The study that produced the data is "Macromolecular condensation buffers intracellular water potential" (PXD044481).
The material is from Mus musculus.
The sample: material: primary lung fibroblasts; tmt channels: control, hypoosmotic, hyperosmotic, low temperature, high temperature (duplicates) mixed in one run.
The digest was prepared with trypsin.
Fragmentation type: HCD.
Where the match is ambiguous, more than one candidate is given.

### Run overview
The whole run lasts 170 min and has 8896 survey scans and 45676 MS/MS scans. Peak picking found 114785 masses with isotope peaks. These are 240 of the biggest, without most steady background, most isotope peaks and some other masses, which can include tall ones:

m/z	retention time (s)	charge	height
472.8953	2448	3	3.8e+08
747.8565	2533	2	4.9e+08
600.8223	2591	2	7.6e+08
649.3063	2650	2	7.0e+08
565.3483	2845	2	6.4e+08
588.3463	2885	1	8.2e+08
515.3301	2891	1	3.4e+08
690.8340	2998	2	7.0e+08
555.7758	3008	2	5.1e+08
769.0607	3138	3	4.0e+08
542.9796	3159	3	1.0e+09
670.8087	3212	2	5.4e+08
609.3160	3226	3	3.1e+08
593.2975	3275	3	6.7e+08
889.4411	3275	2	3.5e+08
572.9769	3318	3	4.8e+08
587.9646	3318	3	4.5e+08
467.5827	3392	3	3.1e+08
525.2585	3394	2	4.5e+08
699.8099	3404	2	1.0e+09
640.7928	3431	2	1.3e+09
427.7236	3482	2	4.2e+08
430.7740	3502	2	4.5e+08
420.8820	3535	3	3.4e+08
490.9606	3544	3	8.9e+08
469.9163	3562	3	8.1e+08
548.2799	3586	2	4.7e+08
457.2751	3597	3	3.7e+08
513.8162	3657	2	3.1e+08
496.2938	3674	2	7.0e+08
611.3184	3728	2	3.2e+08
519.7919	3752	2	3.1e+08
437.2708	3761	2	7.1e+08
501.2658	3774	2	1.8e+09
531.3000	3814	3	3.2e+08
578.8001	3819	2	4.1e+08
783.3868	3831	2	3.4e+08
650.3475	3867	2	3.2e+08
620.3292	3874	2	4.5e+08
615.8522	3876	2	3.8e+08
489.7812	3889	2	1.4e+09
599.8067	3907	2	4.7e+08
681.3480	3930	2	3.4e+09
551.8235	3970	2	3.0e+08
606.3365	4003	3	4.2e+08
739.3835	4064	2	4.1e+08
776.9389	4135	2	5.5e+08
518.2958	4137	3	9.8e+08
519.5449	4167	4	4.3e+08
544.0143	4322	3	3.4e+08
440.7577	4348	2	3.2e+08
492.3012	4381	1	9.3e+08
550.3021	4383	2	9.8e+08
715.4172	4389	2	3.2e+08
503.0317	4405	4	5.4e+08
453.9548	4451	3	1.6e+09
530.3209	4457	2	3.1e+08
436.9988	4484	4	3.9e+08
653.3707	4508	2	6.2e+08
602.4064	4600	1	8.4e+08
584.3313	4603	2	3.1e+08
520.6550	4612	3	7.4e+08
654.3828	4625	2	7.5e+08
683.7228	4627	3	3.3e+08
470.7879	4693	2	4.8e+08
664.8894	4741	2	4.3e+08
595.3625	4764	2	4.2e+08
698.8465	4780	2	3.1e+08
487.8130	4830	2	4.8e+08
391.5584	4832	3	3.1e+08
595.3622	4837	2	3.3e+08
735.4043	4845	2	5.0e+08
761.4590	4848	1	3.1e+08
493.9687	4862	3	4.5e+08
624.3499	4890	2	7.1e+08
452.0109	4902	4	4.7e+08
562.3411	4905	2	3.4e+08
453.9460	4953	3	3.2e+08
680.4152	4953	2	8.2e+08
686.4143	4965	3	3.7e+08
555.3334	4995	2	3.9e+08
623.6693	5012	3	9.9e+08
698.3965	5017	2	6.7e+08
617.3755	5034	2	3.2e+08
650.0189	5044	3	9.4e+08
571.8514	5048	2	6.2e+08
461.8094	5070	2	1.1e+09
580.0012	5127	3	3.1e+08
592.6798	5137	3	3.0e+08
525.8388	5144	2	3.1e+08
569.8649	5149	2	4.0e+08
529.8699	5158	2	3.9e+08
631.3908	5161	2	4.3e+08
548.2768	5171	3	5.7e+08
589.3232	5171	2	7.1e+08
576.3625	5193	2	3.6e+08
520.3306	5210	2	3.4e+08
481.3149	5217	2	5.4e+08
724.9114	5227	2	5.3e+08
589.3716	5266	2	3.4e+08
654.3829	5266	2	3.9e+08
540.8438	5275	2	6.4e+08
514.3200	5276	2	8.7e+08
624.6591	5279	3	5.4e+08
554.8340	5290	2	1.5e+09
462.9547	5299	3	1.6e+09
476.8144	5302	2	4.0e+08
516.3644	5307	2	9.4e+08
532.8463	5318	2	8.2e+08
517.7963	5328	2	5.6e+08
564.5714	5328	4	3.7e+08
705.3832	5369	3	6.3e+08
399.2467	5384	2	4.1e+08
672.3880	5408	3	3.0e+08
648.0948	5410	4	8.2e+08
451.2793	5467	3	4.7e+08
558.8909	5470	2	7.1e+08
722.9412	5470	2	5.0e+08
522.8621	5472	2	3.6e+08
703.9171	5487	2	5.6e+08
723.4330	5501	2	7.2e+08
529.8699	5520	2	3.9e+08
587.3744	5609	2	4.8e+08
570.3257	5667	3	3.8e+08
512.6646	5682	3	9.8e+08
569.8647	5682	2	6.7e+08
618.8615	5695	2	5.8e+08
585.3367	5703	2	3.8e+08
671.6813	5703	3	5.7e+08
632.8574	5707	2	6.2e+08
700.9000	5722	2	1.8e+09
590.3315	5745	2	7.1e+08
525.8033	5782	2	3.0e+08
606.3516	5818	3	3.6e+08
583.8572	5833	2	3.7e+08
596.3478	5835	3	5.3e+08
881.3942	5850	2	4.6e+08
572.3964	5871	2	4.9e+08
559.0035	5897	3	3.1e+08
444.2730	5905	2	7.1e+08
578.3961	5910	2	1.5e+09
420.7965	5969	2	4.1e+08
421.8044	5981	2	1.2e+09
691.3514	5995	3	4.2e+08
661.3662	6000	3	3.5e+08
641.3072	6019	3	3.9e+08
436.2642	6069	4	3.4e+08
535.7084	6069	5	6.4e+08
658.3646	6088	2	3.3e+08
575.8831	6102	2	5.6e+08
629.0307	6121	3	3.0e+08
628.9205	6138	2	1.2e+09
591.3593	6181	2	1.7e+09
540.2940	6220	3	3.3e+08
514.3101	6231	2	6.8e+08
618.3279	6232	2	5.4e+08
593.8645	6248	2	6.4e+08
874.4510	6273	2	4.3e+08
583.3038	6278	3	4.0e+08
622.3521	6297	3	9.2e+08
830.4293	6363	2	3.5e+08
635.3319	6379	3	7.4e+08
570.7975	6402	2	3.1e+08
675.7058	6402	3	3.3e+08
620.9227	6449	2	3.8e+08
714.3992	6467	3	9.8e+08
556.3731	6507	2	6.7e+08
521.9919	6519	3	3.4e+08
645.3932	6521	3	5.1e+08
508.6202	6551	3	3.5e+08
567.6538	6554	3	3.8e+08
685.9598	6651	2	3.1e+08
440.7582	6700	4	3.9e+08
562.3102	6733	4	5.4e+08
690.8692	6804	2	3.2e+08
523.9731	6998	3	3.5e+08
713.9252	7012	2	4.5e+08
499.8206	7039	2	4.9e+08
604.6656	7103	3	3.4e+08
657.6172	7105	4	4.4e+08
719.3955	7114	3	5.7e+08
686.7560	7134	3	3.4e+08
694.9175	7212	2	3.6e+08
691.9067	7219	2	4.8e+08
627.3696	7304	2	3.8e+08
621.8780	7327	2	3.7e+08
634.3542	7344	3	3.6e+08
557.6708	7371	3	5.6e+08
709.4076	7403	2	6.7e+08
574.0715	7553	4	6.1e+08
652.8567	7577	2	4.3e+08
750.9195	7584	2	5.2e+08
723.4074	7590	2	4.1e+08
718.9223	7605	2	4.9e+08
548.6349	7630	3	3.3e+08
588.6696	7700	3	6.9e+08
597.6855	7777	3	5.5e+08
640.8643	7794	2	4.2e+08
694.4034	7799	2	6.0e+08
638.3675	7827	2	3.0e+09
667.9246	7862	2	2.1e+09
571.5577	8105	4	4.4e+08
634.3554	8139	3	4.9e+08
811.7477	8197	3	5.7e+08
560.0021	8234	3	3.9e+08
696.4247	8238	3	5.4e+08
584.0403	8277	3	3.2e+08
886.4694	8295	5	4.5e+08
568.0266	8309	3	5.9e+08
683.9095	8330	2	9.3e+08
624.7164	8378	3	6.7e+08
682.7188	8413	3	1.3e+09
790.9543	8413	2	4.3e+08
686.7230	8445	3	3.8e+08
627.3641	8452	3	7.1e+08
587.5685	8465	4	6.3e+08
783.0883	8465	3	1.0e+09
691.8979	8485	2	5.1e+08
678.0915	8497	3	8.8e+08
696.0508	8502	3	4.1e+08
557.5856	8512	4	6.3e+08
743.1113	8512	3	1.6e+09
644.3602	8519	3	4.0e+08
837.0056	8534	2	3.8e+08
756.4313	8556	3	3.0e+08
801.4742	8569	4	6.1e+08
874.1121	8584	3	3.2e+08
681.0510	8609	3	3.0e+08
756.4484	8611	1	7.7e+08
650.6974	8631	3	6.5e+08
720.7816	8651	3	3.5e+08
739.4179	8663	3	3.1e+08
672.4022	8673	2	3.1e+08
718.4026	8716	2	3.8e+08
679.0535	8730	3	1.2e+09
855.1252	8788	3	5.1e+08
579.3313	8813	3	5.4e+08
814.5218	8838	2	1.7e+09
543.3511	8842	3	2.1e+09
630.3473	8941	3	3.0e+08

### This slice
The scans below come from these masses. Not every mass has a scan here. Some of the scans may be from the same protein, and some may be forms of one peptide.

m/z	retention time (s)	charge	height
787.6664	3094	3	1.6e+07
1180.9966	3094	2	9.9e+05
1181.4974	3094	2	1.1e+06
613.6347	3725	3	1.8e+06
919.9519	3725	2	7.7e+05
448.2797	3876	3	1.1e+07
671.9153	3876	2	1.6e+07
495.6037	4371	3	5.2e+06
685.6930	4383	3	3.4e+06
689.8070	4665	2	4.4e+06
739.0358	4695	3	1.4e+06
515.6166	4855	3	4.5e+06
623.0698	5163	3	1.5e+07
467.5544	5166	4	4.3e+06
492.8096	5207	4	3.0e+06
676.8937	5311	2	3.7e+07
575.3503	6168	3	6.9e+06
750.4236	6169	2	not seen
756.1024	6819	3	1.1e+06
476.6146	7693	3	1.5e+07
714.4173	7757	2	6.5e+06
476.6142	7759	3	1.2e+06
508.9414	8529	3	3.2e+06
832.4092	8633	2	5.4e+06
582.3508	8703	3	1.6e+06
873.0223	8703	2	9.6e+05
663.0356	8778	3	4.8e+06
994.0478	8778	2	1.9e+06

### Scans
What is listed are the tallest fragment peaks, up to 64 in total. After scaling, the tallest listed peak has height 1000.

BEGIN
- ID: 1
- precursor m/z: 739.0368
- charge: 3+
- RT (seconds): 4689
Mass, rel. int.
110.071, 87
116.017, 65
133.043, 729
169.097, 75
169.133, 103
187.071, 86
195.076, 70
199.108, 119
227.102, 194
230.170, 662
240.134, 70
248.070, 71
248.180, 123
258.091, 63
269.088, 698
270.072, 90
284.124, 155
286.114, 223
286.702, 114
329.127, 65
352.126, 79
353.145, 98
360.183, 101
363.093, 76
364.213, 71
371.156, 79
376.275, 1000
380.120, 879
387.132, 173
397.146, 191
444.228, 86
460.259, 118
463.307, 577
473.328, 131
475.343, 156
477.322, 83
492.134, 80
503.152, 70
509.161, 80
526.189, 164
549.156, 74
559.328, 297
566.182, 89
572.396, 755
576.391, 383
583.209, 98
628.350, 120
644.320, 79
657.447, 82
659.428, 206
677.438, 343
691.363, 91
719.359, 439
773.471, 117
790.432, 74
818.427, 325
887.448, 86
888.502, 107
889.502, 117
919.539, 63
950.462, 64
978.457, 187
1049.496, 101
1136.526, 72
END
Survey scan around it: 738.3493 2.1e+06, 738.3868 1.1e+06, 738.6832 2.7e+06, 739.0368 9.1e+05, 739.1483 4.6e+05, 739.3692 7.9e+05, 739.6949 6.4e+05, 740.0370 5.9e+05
Ion assignments: 376.275 y1+ | 463.307 y2+ | 576.391 y3+ | 677.438 y4+ | 919.539 y6+ | 460.259 b2+ | 559.328 b3+ | 719.359 b4+ | 818.427 b5+ | 978.457 b6+ | 1049.496 b7+ | 1136.526 b8+ | 659.428 y4-H2O+ | 691.363 a4+ | 790.432 a5+ | 950.462 a6+ | 133.043 imm(C(cam)) | 230.170 intact tag
Sequences that fit:
- (tmt)-ETVC(cam)VC(cam)ASC(cam)NQTLSK(tmt), probability 99%
Protein: Protrudin (Zfyve27, Q3TXX3)

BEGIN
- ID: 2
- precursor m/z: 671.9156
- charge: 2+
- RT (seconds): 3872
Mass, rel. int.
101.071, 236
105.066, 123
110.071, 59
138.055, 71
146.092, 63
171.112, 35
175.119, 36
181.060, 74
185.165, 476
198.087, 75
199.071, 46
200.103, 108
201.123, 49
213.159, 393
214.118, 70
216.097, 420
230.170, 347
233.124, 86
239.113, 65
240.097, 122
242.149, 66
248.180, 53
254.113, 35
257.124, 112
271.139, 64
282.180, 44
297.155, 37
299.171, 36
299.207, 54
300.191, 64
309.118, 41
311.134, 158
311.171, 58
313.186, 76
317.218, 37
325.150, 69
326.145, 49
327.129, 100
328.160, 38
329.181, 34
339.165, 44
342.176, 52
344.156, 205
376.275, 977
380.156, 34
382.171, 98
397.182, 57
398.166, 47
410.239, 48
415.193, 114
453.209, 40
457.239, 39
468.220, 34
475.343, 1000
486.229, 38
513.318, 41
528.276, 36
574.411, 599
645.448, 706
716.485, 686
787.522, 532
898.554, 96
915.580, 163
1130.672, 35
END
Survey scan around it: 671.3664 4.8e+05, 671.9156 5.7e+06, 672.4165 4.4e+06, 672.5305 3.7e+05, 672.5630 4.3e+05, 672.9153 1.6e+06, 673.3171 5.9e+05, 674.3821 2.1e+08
Ion assignments: 376.275 y1+ | 475.343 y2+ | 574.411 y3+ | 645.448 y4+ | 716.485 y5+ | 787.522 y6+ | 915.580 y7+ | 1130.672 y9+ | 213.159 b2+ | 300.191 b3+ | 898.554 y7-NH3+ | 282.180 b3-H2O+ | 410.239 b4-H2O+ | 185.165 a2+ | 171.112 internal-AV | 198.087 internal-SQ-H2O | 200.103 internal-QA | 201.123 internal-LS | 214.118 internal-AAA | 216.097 internal-SQ | 242.149 internal-AAV | 257.124 internal-QQ | 271.139 internal-QAA | 311.171 internal-LSQ-H2O | 313.186 internal-AAAV | 326.145 internal-SQQ-H2O | 328.160 internal-QQA | 329.181 internal-LSQ | 342.176 internal-QAAA | 344.156 internal-SQQ | 415.193 internal-SQQA | 457.239 internal-LSQQ | 101.071 imm(Q) | 230.170 intact tag
Sequences that fit:
- VLSQQAAAVVK(tmt), probability 99%
Protein: Adenylosuccinate lyase (Adsl, P54822)

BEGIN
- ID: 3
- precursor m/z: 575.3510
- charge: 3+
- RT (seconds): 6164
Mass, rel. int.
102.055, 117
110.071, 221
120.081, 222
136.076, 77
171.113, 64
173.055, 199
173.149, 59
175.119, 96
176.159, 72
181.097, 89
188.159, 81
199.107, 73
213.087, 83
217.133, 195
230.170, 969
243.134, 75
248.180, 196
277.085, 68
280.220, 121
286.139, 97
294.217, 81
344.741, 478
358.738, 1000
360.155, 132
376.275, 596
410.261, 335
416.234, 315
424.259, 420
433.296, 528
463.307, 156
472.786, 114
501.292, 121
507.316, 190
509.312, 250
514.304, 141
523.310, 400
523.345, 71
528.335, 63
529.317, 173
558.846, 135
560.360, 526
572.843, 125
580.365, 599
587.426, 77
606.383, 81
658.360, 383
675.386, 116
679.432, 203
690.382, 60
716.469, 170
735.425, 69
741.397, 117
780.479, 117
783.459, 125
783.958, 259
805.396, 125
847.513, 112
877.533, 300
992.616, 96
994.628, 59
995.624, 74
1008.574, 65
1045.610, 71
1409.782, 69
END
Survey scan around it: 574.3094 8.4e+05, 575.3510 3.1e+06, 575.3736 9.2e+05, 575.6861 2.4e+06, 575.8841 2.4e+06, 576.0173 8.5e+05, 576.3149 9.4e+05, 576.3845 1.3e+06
Ion assignments: 376.275 y1+ | 433.296 y2+ | 580.365 y3+ | 679.432 y4+ | 780.479 y5+ | 877.533 y6+ | 1008.574 y7+ | 587.426 b1+ | 294.217 b1++ | 716.469 b2+ | 358.738 b2++ | 847.513 b3+ | 424.259 b3++ | 472.786 b4++ | 1045.610 b5+ | 523.310 b5++ | 572.843 b6++ | 514.304 b5-H2O++ | 171.113 internal-PT-CO | 181.097 internal-PT-H2O | 199.107 internal-PT | 102.055 imm(E) | 120.081 imm(F) | 230.170 intact tag
Sequences that fit:
- (tmt)-K(tmt)EMPTVFGK(tmt), probability 99%
Protein: EH domain-containing protein 2 (Ehd2, Q8BH64)

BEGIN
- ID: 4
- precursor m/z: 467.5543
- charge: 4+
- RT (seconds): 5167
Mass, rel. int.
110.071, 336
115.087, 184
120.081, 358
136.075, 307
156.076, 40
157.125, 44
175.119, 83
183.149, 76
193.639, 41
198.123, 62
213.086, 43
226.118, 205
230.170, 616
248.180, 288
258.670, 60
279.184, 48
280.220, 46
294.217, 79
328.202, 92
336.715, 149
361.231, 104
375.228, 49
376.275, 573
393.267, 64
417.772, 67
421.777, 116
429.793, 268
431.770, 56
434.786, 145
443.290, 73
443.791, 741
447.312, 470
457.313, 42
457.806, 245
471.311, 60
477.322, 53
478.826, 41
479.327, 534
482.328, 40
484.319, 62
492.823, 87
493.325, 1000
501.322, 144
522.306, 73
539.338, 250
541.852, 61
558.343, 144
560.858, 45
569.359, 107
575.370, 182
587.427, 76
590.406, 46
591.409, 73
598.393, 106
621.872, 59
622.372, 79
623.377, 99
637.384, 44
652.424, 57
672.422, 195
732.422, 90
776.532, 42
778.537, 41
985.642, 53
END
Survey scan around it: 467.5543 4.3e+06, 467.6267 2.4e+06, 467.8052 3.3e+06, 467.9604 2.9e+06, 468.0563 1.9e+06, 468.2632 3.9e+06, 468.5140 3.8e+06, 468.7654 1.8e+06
Ion assignments: 376.275 y1+ | 447.312 y2+ | 575.370 y3+ | 672.422 y4+ | 336.715 y4++ | 587.427 b1+ | 294.217 b1++ | 393.267 b3++ | 443.791 b4++ | 985.642 b5+ | 493.325 b5++ | 541.852 b6++ | 598.393 b7++ | 558.343 y3-NH3+ | 328.202 y4-NH3++ | 434.786 b4-H2O++ | 484.319 b5-H2O++ | 198.123 internal-PQ-CO | 226.118 internal-PQ | 230.170 intact tag
Sequences that fit:
- (tmt)-K(tmt)PTTVPLPQAK(tmt), probability 99%
Protein: Translocation protein SEC63 homolog (Sec63, Q8VHE0)

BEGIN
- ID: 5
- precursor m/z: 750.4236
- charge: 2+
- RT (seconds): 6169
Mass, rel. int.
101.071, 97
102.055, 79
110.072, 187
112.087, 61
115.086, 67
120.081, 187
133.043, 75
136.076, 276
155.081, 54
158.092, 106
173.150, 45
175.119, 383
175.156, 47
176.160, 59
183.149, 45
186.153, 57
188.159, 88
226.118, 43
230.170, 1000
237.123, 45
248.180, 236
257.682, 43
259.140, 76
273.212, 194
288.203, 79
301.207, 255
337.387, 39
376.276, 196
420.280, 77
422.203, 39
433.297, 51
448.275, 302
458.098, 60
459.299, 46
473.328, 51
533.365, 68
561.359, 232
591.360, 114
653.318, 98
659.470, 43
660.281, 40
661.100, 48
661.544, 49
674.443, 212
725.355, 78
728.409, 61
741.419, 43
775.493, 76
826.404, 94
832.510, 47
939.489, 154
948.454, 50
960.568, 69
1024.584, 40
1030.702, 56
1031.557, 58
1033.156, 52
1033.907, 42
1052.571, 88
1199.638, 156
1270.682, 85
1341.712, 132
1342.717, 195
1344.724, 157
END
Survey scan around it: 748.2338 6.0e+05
Ion assignments: 175.119 y1+ | 725.355 y6+ | 826.404 y7+ | 939.489 y8+ | 1052.571 y9+ | 1199.638 y10+ | 301.207 b1+ | 448.275 b2+ | 561.359 b3+ | 674.443 b4+ | 775.493 b5+ | 832.510 b6+ | 960.568 b7+ | 158.092 y1-NH3+ | 259.140 y2-NH3+ | 422.203 y3-NH3+ | 273.212 a1+ | 420.280 a2+ | 533.365 a3+ | 741.419 p-H2O++ | 101.071 imm(Q) | 112.087 imm(R-NH3) | 120.081 imm(F) | 136.076 imm(Y) | 230.170 intact tag
Sequences that fit:
- (tmt)-AFIITGQTYTR, probability 99%
Protein: Adenylosuccinate lyase (Adsl, P54822)

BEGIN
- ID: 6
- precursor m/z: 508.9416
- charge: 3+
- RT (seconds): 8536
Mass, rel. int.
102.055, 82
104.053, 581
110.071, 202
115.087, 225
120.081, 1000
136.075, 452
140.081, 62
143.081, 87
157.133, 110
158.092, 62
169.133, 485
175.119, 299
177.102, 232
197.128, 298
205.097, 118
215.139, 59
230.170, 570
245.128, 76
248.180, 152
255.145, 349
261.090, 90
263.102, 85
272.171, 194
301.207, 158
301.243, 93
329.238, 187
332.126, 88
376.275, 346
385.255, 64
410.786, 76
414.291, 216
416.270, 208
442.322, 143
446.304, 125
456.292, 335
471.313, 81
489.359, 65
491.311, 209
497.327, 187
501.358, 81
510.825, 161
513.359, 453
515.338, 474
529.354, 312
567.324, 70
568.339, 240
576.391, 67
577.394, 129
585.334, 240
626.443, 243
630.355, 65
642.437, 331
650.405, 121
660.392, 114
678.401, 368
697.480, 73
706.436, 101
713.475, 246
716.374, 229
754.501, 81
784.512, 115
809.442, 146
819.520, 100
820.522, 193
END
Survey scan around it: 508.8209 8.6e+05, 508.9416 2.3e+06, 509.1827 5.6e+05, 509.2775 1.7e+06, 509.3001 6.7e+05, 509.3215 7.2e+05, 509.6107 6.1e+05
Ion assignments: 175.119 y1+ | 272.171 y2+ | 385.255 y3+ | 456.292 y4+ | 585.334 y5+ | 716.374 y6+ | 301.207 b1+ | 414.291 b2+ | 515.338 b3+ | 678.401 b4+ | 809.442 b5+ | 158.092 y1-NH3+ | 255.145 y2-NH3+ | 567.324 y5-H2O+ | 497.327 b3-H2O+ | 660.392 b4-H2O+ | 650.405 a4+ | 332.126 internal-MEA | 102.055 imm(E) | 104.053 imm(M) | 136.075 imm(Y) | 230.170 intact tag
Sequences that fit:
- (tmt)-ALTYMMEALPR, probability 99%
Protein: E3 ubiquitin-protein ligase TRIP12 (Trip12, G5E870)

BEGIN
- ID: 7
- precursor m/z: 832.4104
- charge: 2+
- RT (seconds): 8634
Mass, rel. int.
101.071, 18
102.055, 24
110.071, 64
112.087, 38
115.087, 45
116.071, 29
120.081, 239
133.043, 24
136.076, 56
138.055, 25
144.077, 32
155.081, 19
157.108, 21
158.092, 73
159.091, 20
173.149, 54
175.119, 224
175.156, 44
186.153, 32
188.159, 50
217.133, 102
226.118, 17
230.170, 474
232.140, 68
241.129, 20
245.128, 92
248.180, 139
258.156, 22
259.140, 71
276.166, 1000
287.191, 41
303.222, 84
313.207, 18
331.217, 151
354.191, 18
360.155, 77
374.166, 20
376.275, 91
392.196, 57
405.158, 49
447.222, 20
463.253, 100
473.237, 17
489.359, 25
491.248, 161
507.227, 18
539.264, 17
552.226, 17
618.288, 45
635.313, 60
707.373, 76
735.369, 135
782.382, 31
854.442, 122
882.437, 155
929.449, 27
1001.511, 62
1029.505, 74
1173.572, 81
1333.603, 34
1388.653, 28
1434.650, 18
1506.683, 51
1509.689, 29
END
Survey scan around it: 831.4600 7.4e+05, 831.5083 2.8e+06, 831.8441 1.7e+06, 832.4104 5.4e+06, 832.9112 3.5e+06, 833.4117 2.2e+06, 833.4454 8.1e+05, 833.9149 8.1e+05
Ion assignments: 175.119 y1+ | 276.166 y2+ | 635.313 y5+ | 782.382 y6+ | 929.449 y7+ | 1173.572 y9+ | 1333.603 y10+ | 331.217 b1+ | 491.248 b2+ | 735.369 b4+ | 882.437 b5+ | 1029.505 b6+ | 1388.653 b9+ | 157.108 y1-H2O+ | 158.092 y1-NH3+ | 258.156 y2-H2O+ | 259.140 y2-NH3+ | 374.166 y3-NH3+ | 618.288 y5-NH3+ | 473.237 b2-H2O+ | 303.222 a1+ | 463.253 a2+ | 707.373 a4+ | 854.442 a5+ | 1001.511 a6+ | 217.133 internal-PF-CO | 245.128 internal-PF | 360.155 internal-PFD | 392.196 internal-PFF | 405.158 internal-C(cam)PF | 507.227 internal-FPFD | 539.264 internal-PFFF | 552.226 internal-C(cam)PFF | 112.087 imm(R-NH3) | 120.081 imm(F) | 133.043 imm(C(cam)) | 230.170 intact tag
Sequences that fit:
- (tmt)-TC(cam)PFFFPFDTR, probability 99%
Protein: E3 ubiquitin-protein ligase TRIP12 (Trip12, G5E870)

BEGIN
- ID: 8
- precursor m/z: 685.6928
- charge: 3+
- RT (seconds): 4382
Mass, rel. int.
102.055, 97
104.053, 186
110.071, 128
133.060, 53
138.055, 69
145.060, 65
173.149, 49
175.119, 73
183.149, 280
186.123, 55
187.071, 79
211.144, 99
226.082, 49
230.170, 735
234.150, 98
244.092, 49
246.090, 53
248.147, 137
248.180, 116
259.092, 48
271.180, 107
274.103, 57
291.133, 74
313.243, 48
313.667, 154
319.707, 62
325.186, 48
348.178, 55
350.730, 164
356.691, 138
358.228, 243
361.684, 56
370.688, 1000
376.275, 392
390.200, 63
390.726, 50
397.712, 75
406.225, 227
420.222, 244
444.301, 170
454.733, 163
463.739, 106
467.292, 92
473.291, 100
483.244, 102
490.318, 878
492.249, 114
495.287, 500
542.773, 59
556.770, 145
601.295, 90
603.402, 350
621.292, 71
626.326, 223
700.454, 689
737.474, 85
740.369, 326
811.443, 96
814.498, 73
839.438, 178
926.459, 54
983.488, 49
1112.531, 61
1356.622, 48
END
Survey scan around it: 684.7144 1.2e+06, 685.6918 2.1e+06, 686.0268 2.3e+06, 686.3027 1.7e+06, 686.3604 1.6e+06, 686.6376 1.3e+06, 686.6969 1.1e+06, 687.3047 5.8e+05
Ion assignments: 376.275 y1+ | 490.318 y2+ | 603.402 y3+ | 700.454 y4+ | 350.730 y4++ | 814.498 y5+ | 358.228 b1+ | 495.287 b2+ | 248.147 b2++ | 626.326 b3+ | 313.667 b3++ | 740.369 b4+ | 370.688 b4++ | 839.438 b5+ | 420.222 b5++ | 463.739 b6++ | 983.488 b7+ | 492.249 b7++ | 1112.531 b8+ | 556.770 b8++ | 621.292 b9++ | 473.291 y2-NH3+ | 361.684 b4-H2O++ | 454.733 b6-H2O++ | 483.244 b7-H2O++ | 467.292 a2+ | 811.443 a5+ | 145.060 internal-SG | 183.149 internal-PL-CO | 187.071 internal-GE | 211.144 internal-PL | 226.082 internal-EN-H2O | 244.092 internal-EN | 246.090 internal-MN | 259.092 internal-EE | 274.103 internal-SGE | 325.186 internal-NPL | 102.055 imm(E) | 104.053 imm(M) | 110.071 imm(H) | 230.170 intact tag
Sequences that fit:
- (tmt)-QHMNVSGEENPLNK(tmt), probability 99%
Protein: Aminopeptidase B (Rnpep, Q8VCT3)

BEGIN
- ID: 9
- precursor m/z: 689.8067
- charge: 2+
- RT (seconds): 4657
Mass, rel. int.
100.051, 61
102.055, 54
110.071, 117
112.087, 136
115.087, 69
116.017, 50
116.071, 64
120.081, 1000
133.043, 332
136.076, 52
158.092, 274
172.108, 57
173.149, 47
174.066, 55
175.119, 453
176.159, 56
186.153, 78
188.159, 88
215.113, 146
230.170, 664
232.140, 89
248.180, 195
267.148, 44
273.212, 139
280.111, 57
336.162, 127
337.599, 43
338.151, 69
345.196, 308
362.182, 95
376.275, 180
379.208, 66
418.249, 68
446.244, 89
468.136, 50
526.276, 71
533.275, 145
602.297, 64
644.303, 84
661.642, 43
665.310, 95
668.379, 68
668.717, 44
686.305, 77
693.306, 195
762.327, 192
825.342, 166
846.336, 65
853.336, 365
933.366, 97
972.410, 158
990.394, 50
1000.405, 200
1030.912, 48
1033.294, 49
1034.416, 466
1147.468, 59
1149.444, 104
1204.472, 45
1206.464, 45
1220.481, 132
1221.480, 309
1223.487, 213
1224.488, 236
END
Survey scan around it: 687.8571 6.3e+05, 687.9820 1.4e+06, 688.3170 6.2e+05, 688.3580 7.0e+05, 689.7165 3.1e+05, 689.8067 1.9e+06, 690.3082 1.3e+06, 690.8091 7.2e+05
Ion assignments: 175.119 y1+ | 232.140 y2+ | 379.208 y3+ | 526.276 y4+ | 686.305 y5+ | 846.336 y6+ | 933.366 y7+ | 1034.416 y8+ | 345.196 b1+ | 446.244 b2+ | 533.275 b3+ | 693.306 b4+ | 853.336 b5+ | 1000.405 b6+ | 1147.468 b7+ | 158.092 y1-NH3+ | 215.113 y2-NH3+ | 362.182 y3-NH3+ | 418.249 a2+ | 665.310 a4+ | 825.342 a5+ | 972.410 a6+ | 468.136 internal-C(cam)C(cam)F | 112.087 imm(R-NH3) | 120.081 imm(F) | 133.043 imm(C(cam)) | 230.170 intact tag
Sequences that fit:
- (tmt)-DTSC(cam)C(cam)FFGR, probability 99%
Protein: Solute carrier family 4 (anion exchanger), member 1, adaptor protein (Slc4a1ap, E9PX68)

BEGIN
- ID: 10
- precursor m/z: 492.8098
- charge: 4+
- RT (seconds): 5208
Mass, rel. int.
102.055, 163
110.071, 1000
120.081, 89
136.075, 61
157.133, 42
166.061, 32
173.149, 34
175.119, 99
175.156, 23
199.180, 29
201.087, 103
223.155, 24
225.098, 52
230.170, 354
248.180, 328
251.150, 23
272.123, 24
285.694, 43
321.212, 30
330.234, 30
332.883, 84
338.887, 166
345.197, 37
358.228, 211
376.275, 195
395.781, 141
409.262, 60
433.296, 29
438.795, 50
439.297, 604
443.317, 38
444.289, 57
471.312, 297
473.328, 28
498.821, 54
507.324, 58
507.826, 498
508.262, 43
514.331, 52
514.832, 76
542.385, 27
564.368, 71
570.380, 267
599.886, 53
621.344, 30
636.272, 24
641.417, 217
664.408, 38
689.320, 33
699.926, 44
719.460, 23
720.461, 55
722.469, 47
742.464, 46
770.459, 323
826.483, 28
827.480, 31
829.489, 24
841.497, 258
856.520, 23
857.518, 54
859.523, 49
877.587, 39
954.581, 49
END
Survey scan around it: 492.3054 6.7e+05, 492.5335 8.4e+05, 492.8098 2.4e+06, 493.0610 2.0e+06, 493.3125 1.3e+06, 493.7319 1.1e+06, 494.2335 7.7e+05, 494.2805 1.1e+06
Ion assignments: 376.275 y1+ | 395.781 y3++ | 877.587 y4+ | 439.297 y4++ | 507.826 y5++ | 338.887 y5+++ | 564.368 y6++ | 599.886 y7++ | 664.408 y8++ | 699.926 y9++ | 358.228 b1+ | 471.312 b2+ | 570.380 b3+ | 641.417 b4+ | 770.459 b5+ | 841.497 b6+ | 954.581 b7+ | 498.821 y5-H2O++ | 330.234 a1+ | 443.317 a2+ | 542.385 a3+ | 742.464 a5+ | 201.087 internal-AE | 223.155 internal-IH-CO | 225.098 internal-HS | 251.150 internal-IH | 272.123 internal-AEA | 102.055 imm(E) | 110.071 imm(H) | 230.170 intact tag
Sequences that fit:
- (tmt)-QLVAEAIHSGK(tmt)K(tmt), probability 99%
Protein: Solute carrier family 4 (anion exchanger), member 1, adaptor protein (Slc4a1ap, E9PX68)

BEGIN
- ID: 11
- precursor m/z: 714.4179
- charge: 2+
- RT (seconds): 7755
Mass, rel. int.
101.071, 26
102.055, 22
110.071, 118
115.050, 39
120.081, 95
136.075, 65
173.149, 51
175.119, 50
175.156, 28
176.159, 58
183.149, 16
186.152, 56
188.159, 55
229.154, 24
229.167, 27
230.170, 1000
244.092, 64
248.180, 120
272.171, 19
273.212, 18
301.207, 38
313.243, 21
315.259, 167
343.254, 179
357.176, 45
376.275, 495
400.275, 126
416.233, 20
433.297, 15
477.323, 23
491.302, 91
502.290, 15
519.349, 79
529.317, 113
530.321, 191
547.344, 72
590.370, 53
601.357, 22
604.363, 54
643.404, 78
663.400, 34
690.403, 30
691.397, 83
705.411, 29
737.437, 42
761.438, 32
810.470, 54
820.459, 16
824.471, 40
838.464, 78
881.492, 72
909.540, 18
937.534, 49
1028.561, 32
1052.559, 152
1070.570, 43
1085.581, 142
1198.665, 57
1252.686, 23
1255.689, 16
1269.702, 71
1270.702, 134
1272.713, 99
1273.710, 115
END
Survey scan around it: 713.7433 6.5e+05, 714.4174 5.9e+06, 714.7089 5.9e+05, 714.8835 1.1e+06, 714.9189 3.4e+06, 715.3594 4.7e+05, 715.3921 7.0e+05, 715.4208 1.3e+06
Ion assignments: 376.275 y1+ | 491.302 y2+ | 590.370 y3+ | 737.437 y4+ | 824.471 y5+ | 881.492 y6+ | 1028.561 y7+ | 1085.581 y8+ | 343.254 b1+ | 400.275 b2+ | 547.344 b3+ | 604.363 b4+ | 691.397 b5+ | 838.464 b6+ | 937.534 b7+ | 1052.559 b8+ | 820.459 b6-H2O+ | 315.259 a1+ | 519.349 a3+ | 663.400 a5+ | 810.470 a6+ | 909.540 a7+ | 705.411 p-H2O++ | 120.081 imm(F) | 230.170 intact tag
Sequences that fit:
- (tmt)-LGFGSFVDK(tmt), probability 85%
- (tmt)-IGFGSFVDK(tmt), probability 10%
These differ only by I and L, which have the same mass.
Protein: Integrin beta-5 (Itgb5, O70309) (or a close relative)

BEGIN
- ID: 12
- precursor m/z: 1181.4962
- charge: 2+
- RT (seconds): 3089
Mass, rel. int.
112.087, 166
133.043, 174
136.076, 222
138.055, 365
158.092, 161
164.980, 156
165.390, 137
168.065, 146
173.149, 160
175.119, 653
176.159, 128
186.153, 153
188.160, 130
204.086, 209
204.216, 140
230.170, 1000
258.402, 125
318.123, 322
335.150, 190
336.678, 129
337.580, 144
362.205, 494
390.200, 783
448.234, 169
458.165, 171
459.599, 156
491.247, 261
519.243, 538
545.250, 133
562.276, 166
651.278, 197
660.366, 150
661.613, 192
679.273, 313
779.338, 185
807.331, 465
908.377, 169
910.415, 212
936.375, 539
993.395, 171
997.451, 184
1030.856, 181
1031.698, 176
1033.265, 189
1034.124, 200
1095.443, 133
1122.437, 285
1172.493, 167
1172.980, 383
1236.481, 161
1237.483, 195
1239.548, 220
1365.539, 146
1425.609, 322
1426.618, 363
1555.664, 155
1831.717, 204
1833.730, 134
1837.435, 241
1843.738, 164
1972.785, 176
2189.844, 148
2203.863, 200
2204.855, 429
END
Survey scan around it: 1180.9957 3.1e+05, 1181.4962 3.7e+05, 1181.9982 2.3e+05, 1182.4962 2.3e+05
Ion assignments: 175.119 y1+ | 335.150 y2+ | 448.234 y3+ | 562.276 y4+ | 910.415 y7+ | 997.451 y8+ | 1239.548 y10+ | 1425.609 y12+ | 390.200 b1+ | 519.243 b2+ | 679.273 b3+ | 807.331 b4+ | 936.375 b5+ | 993.395 b6+ | 1122.437 b7+ | 1236.481 b8+ | 158.092 y1-NH3+ | 318.123 y2-NH3+ | 545.250 y4-NH3+ | 362.205 a1+ | 491.247 a2+ | 651.278 a3+ | 779.338 a4+ | 908.377 a5+ | 112.087 imm(R-NH3) | 133.043 imm(C(cam)) | 136.076 imm(Y) | 230.170 intact tag | 1237.483 b8+ 13C | 1426.618 y12+ 13C
Sequences that fit:
- (tmt)-C(cam)EC(cam)QEGENQSGYQNLC(cam)R as its M+1 isotope, probability 95%
Protein: Integrin beta-5 (Itgb5, O70309)

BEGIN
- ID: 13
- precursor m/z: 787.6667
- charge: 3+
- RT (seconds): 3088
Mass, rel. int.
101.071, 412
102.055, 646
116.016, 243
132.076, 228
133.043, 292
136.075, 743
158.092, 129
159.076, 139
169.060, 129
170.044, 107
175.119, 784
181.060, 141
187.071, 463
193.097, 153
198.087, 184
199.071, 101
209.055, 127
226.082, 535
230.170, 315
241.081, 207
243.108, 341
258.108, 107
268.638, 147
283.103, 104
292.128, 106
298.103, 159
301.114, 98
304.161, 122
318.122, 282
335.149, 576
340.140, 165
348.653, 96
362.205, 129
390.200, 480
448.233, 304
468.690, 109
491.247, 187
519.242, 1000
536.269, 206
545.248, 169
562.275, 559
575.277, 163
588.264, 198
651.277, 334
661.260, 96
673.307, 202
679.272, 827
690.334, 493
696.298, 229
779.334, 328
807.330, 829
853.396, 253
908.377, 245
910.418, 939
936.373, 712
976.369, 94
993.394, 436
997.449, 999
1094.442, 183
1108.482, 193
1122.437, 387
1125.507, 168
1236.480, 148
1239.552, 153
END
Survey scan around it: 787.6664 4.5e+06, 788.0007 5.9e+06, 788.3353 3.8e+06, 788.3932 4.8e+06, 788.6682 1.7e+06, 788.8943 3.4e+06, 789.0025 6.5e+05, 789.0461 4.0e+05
Ion assignments: 175.119 y1+ | 335.149 y2+ | 448.233 y3+ | 562.275 y4+ | 690.334 y5+ | 853.396 y6+ | 910.418 y7+ | 997.449 y8+ | 1125.507 y9+ | 1239.552 y10+ | 390.200 b1+ | 519.242 b2+ | 679.272 b3+ | 807.330 b4+ | 936.373 b5+ | 993.394 b6+ | 1122.437 b7+ | 1236.480 b8+ | 158.092 y1-NH3+ | 318.122 y2-NH3+ | 545.248 y4-NH3+ | 673.307 y5-NH3+ | 1108.482 y9-NH3+ | 661.260 b3-H2O+ | 976.369 b6-NH3+ | 362.205 a1+ | 491.247 a2+ | 651.277 a3+ | 779.334 a4+ | 908.377 a5+ | 1094.442 a7+ | 159.076 internal-EG-CO | 169.060 internal-EG-H2O | 187.071 internal-EG | 243.108 internal-NQ | 258.108 internal-QE | 283.103 internal-GEN-H2O | 292.128 internal-YQ | 301.114 internal-GEN | 101.071 imm(Q) | 102.055 imm(E) | 133.043 imm(C(cam)) | 136.075 imm(Y) | 230.170 intact tag
Sequences that fit:
- (tmt)-C(cam)EC(cam)QEGENQSGYQNLC(cam)R, probability 99%
Protein: Integrin beta-5 (Itgb5, O70309)

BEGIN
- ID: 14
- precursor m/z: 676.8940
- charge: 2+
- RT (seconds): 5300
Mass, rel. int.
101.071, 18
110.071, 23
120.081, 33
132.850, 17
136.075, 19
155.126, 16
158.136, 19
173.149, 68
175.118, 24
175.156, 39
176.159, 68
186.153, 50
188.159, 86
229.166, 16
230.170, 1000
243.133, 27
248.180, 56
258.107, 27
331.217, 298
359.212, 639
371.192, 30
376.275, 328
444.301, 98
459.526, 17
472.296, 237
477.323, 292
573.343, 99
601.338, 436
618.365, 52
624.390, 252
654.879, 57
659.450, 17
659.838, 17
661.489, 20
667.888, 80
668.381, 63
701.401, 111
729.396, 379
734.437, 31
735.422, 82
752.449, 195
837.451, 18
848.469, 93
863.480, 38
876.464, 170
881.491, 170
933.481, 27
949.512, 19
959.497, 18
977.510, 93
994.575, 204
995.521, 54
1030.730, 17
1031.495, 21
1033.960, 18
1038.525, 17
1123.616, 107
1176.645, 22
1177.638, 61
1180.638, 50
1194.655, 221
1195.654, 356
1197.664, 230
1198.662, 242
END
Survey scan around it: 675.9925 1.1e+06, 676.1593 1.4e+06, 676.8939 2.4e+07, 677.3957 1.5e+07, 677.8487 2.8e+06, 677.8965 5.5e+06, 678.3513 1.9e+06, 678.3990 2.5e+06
Ion assignments: 376.275 y1+ | 477.323 y2+ | 624.390 y3+ | 752.449 y4+ | 881.491 y5+ | 994.575 y6+ | 359.212 b1+ | 472.296 b2+ | 601.338 b3+ | 729.396 b4+ | 876.464 b5+ | 977.510 b6+ | 734.437 y4-H2O+ | 735.422 y4-NH3+ | 863.480 y5-H2O+ | 959.497 b6-H2O+ | 331.217 a1+ | 444.301 a2+ | 573.343 a3+ | 701.401 a4+ | 848.469 a5+ | 949.512 a6+ | 667.888 p-H2O++ | 668.381 p-NH3++ | 243.133 internal-LE | 258.107 internal-EQ | 371.192 internal-LEQ | 101.071 imm(Q) | 120.081 imm(F) | 230.170 intact tag
Sequences that fit:
- (tmt)-ELEQFTK(tmt), probability 99%
Protein: NADH dehydrogenase [ubiquinone] 1 beta subcomplex subunit 10 (Ndufb10, Q9DCS9)

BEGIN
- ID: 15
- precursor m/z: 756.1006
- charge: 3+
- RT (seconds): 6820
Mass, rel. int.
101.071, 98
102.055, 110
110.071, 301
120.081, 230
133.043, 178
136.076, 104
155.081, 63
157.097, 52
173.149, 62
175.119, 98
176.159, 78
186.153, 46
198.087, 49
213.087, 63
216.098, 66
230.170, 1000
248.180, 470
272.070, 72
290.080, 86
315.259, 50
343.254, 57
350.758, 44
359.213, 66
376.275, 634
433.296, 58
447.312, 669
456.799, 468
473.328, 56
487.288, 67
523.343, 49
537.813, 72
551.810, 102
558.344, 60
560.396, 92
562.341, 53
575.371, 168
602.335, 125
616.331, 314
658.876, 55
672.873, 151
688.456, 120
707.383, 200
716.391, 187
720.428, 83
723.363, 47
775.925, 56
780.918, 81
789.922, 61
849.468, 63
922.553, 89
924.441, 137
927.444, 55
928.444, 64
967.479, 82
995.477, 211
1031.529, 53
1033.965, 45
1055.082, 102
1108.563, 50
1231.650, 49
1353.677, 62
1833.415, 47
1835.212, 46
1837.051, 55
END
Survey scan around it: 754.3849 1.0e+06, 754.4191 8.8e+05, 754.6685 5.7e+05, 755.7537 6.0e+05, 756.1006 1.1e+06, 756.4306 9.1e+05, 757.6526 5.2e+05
Ion assignments: 376.275 y1+ | 447.312 y2+ | 575.371 y3+ | 688.456 y4+ | 922.553 y6+ | 359.213 b1+ | 487.288 b4++ | 551.810 b5++ | 1231.650 b6+ | 616.331 b6++ | 672.873 b7++ | 716.391 b8++ | 789.922 b9++ | 558.344 y3-NH3+ | 707.383 b8-H2O++ | 780.918 b9-H2O++ | 101.071 imm(Q) | 102.055 imm(E) | 120.081 imm(F) | 230.170 intact tag
Sequences that fit:
- (tmt)-EK(tmt)QEEELSFLQAK(tmt), probability 99%
Protein: Periplakin (Ppl, Q9R269)

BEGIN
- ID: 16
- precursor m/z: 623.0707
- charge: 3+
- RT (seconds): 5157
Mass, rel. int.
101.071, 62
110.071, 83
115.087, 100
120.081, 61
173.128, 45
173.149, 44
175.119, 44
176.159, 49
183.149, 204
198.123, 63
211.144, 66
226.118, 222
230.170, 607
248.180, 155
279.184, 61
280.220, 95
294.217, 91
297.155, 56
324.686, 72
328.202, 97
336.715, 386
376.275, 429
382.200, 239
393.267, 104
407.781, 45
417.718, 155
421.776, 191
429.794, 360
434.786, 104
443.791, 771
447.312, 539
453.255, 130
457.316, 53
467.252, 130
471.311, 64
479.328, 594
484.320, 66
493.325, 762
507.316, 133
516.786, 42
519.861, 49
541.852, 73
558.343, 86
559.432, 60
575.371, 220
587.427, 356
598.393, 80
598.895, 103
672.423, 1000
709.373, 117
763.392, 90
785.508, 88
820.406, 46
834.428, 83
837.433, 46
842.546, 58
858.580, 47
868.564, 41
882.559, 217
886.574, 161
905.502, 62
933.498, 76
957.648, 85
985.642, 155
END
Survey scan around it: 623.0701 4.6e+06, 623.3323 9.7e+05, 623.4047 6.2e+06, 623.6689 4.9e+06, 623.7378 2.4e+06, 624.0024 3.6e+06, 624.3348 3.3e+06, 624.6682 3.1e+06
The same neutral mass as scan 4, at another charge and at about the same time. The peaks in common include scan 4's b5++, b6++, b7++, y1+, y2+, y3+, y4+ and y4++.
Ion assignments: 376.275 y1+ | 447.312 y2+ | 575.371 y3+ | 672.423 y4+ | 336.715 y4++ | 785.508 y5+ | 882.559 y6+ | 587.427 b1+ | 294.217 b1++ | 393.267 b3++ | 886.574 b4+ | 443.791 b4++ | 985.642 b5+ | 493.325 b5++ | 541.852 b6++ | 598.393 b7++ | 558.343 y3-NH3+ | 328.202 y4-NH3++ | 868.564 b4-H2O+ | 434.786 b4-H2O++ | 484.320 b5-H2O++ | 559.432 a1+ | 858.580 a4+ | 957.648 a5+ | 183.149 internal-PL-CO | 198.123 internal-PQ-CO | 211.144 internal-PL | 226.118 internal-PQ | 297.155 internal-PQA | 101.071 imm(Q) | 230.170 intact tag | 598.895 b7++ 13C
Sequences that fit:
- (tmt)-K(tmt)PTTVPLPQAK(tmt), probability 99%
Protein: Translocation protein SEC63 homolog (Sec63, Q8VHE0)
Likely interfering peptide: (tmt)-RFDDAVVQSDMK(tmt), charge 3, m/z 623.67; its peaks: 507.316 y2+ | 709.373 y4+ | 763.392 b4+ | 834.428 b5+ | 837.433 y5+ | 933.498 b6+

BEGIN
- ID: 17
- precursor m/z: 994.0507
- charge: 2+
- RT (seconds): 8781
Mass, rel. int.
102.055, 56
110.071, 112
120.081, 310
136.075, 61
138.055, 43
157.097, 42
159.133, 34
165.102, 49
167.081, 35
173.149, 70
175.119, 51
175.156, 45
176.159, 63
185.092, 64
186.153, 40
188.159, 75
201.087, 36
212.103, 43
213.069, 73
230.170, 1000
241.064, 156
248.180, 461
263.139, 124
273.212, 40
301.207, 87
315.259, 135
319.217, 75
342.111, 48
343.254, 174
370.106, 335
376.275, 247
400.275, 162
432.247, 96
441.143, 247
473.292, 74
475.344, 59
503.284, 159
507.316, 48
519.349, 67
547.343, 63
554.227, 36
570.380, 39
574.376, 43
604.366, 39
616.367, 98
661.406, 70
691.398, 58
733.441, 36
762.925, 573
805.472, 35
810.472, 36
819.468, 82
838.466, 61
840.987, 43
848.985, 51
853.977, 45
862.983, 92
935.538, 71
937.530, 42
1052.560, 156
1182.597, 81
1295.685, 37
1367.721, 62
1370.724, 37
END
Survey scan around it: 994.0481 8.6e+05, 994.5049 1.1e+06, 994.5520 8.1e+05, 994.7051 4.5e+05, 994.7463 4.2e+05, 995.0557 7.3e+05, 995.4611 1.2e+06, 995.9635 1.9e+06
Against scan 11, this peptide measures about 559.27 Da heavier. Shared peaks include that scan's b1+, b2+, b3+, b4+, b5+, b6+, b7+ and b8+. Moved by the same mass: scan 11's y1+ to 935.538 (y6+ here).
Ion assignments: 263.139 y2+ | 935.538 y6+ | 343.254 b1+ | 400.275 b2+ | 547.343 b3+ | 604.366 b4+ | 691.398 b5+ | 838.466 b6+ | 937.530 b7+ | 1052.560 b8+ | 762.925 b10++ | 819.468 b11++ | 862.983 b12++ | 853.977 b12-H2O++ | 315.259 a1+ | 519.349 a3+ | 810.472 a6+ | 120.081 imm(F) | 230.170 intact tag
Sequences that fit:
- (tmt)-LGFGSFVDK(tmt)DISPF, probability 99%
Protein: Integrin beta-5 (Itgb5, O70309)

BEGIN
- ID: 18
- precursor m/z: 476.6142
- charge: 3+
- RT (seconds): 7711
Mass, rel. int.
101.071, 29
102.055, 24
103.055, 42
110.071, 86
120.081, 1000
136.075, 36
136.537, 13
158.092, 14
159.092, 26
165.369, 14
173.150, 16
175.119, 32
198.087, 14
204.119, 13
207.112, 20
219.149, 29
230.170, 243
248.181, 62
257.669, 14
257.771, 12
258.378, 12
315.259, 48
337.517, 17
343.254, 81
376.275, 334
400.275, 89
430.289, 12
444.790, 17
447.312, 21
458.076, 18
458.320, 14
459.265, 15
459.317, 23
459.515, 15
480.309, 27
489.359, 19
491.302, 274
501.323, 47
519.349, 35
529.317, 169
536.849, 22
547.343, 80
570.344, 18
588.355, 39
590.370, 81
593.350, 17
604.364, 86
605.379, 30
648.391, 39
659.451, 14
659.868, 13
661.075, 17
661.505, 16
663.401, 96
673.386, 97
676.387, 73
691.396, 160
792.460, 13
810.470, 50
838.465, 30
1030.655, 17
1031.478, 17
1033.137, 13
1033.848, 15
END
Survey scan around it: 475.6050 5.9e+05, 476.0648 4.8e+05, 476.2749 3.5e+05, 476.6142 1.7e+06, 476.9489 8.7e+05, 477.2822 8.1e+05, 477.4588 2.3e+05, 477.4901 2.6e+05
The same neutral mass as scan 11, in a different charge state. Shared peaks include that scan's b2+, b3+, b4+, b5+, b6+, y1+, y2+ and y3+.
Ion assignments: 376.275 y1+ | 491.302 y2+ | 590.370 y3+ | 343.254 b1+ | 400.275 b2+ | 547.343 b3+ | 604.364 b4+ | 691.396 b5+ | 838.465 b6+ | 673.386 b5-H2O+ | 315.259 a1+ | 519.349 a3+ | 663.401 a5+ | 810.470 a6+ | 120.081 imm(F) | 230.170 intact tag
Sequences that fit:
- (tmt)-LGFGSFVDK(tmt), probability 85%
- (tmt)-IGFGSFVDK(tmt), probability 10%
These differ only by I and L, which have the same mass.
Protein: Integrin beta-5 (Itgb5, O70309) (or a close relative)

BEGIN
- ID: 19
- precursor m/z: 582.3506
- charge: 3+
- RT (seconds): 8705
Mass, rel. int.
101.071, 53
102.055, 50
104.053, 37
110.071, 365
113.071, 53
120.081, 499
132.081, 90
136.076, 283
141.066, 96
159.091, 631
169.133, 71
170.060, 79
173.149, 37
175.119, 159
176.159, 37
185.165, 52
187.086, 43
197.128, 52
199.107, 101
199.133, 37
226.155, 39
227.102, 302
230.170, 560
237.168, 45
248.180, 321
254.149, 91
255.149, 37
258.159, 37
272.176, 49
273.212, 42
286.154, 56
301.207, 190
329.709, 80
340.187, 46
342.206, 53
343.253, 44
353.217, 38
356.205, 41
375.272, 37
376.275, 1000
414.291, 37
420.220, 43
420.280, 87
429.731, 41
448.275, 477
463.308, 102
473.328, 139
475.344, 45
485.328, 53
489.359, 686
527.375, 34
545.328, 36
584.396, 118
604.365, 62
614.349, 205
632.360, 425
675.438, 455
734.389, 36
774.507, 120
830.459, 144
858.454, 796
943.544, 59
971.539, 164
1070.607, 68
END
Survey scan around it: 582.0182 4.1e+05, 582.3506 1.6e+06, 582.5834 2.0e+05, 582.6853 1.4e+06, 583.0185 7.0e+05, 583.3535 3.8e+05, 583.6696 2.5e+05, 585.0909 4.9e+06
Ion assignments: 376.275 y1+ | 489.359 y2+ | 675.438 y3+ | 774.507 y4+ | 301.207 b1+ | 448.275 b2+ | 545.328 b3+ | 632.360 b4+ | 858.454 b6+ | 971.539 b7+ | 1070.607 b8+ | 329.709 y3-NH3++ | 614.349 b4-H2O+ | 273.212 a1+ | 420.280 a2+ | 604.365 a4+ | 830.459 a6+ | 943.544 a7+ | 199.107 internal-PE-CO | 227.102 internal-PE | 258.159 internal-VW-CO | 286.154 internal-VW | 340.187 internal-PEI | 102.055 imm(E) | 120.081 imm(F) | 159.091 imm(W) | 230.170 intact tag
Sequences that fit:
- (tmt)-AFPSPEIVWLK(tmt), probability 99%
Protein: Vascular endothelial growth factor receptor 1 (Flt1, P35969)

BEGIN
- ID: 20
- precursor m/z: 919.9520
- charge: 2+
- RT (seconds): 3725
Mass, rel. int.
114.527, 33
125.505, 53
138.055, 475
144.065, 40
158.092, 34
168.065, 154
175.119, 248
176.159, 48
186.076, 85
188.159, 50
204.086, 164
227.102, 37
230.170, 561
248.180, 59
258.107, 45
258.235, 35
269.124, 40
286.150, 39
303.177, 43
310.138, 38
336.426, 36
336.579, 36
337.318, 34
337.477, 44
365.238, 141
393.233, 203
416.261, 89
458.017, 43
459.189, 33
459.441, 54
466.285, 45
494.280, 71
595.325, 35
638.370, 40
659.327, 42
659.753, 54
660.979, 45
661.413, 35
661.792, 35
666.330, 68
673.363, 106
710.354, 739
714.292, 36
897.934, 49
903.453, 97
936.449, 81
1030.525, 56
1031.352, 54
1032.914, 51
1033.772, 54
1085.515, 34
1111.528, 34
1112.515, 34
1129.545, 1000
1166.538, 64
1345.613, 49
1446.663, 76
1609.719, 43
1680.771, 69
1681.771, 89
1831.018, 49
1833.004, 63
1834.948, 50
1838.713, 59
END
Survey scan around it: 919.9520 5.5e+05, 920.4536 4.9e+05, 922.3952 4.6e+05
Ion assignments: 175.119 y1+ | 303.177 y2+ | 416.261 y3+ | 673.363 y5+ | 903.453 y7+ | 1129.545 y9+ | 1345.613 y11+ | 1446.663 y12+ | 393.233 b1+ | 494.280 b2+ | 595.325 b3+ | 710.354 b4+ | 936.449 b6+ | 1166.538 b8+ | 158.092 y1-NH3+ | 286.150 y2-NH3+ | 1111.528 y9-H2O+ | 1112.515 y9-NH3+ | 365.238 a1+ | 466.285 a2+ | 227.102 internal-PE | 258.107 internal-EQ | 714.292 internal-PETEQE | 230.170 intact tag
Sequences that fit:
- (tmt)-YTTDPETEQELQR, probability 99%
Protein: Periplakin (Ppl, Q9R269)

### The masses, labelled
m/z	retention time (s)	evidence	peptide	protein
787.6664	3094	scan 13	(tmt)-C(cam)EC(cam)QEGENQSGYQNLC(cam)R	Itgb5
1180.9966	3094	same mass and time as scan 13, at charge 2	(tmt)-C(cam)EC(cam)QEGENQSGYQNLC(cam)R	Itgb5
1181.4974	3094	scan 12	(tmt)-C(cam)EC(cam)QEGENQSGYQNLC(cam)R as its M+1 isotope	Itgb5
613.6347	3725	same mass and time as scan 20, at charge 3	(tmt)-YTTDPETEQELQR	Ppl
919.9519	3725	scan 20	(tmt)-YTTDPETEQELQR	Ppl
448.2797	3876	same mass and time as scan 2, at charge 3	VLSQQAAAVVK(tmt)	Adsl
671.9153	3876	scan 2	VLSQQAAAVVK(tmt)	Adsl
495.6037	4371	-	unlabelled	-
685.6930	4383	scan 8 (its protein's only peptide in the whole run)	(tmt)-QHMNVSGEENPLNK(tmt)	Rnpep (rests on one peptide)
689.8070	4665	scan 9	(tmt)-DTSC(cam)C(cam)FFGR	Slc4a1ap
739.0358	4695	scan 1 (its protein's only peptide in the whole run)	(tmt)-ETVC(cam)VC(cam)ASC(cam)NQTLSK(tmt)	Zfyve27 (rests on one peptide)
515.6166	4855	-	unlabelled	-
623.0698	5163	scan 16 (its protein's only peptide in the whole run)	(tmt)-K(tmt)PTTVPLPQAK(tmt)	Sec63 (rests on one peptide)
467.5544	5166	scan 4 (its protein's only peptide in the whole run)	(tmt)-K(tmt)PTTVPLPQAK(tmt)	Sec63 (rests on one peptide)
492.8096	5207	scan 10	(tmt)-QLVAEAIHSGK(tmt)K(tmt)	Slc4a1ap
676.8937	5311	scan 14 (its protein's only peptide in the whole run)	(tmt)-ELEQFTK(tmt)	Ndufb10 (rests on one peptide)
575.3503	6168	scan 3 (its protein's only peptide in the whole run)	(tmt)-K(tmt)EMPTVFGK(tmt)	Ehd2 (rests on one peptide)
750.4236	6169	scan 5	(tmt)-AFIITGQTYTR	Adsl
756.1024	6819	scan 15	(tmt)-EK(tmt)QEEELSFLQAK(tmt)	Ppl
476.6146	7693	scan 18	(tmt)-LGFGSFVDK(tmt)	Itgb5 (or a close relative)
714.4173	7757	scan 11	(tmt)-LGFGSFVDK(tmt)	Itgb5 (or a close relative)
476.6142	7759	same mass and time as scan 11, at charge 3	(tmt)-LGFGSFVDK(tmt)	Itgb5 (or a close relative)
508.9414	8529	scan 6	(tmt)-ALTYMMEALPR	Trip12
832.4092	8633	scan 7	(tmt)-TC(cam)PFFFPFDTR	Trip12
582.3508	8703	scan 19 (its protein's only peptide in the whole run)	(tmt)-AFPSPEIVWLK(tmt)	Flt1 (rests on one peptide)
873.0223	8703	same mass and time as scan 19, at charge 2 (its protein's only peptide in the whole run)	(tmt)-AFPSPEIVWLK(tmt)	Flt1 (rests on one peptide)
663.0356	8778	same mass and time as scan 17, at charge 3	(tmt)-LGFGSFVDK(tmt)DISPF	Itgb5
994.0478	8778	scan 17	(tmt)-LGFGSFVDK(tmt)DISPF	Itgb5

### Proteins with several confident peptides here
- Scans 2 and 5: 2 peptides of Adenylosuccinate lyase (Adsl, P54822). These scans cover residues 235-245 and 405-415 of its 484 residues.
- Scans 6 and 7: 2 peptides of E3 ubiquitin-protein ligase TRIP12 (Trip12, G5E870). These scans cover residues 510-520 and 1570-1580 of its 2025 residues.
- Scans 9 and 10: 2 peptides of Solute carrier family 4 (anion exchanger), member 1, adaptor protein (Slc4a1ap, E9PX68). These scans cover residues 131-139 and 358-369 of its 744 residues.
- Scans 11, 12, 13, 17 and 18: 3 peptides of Integrin beta-5 (Itgb5, O70309). These scans cover residues 177-190 and 498-514 of its 798 residues. 1 of the peptides could also come from a close relative.
- Scans 15 and 20: 2 peptides of Periplakin (Ppl, Q9R269). These scans cover residues 1083-1095 and 1236-1248 of its 1755 residues.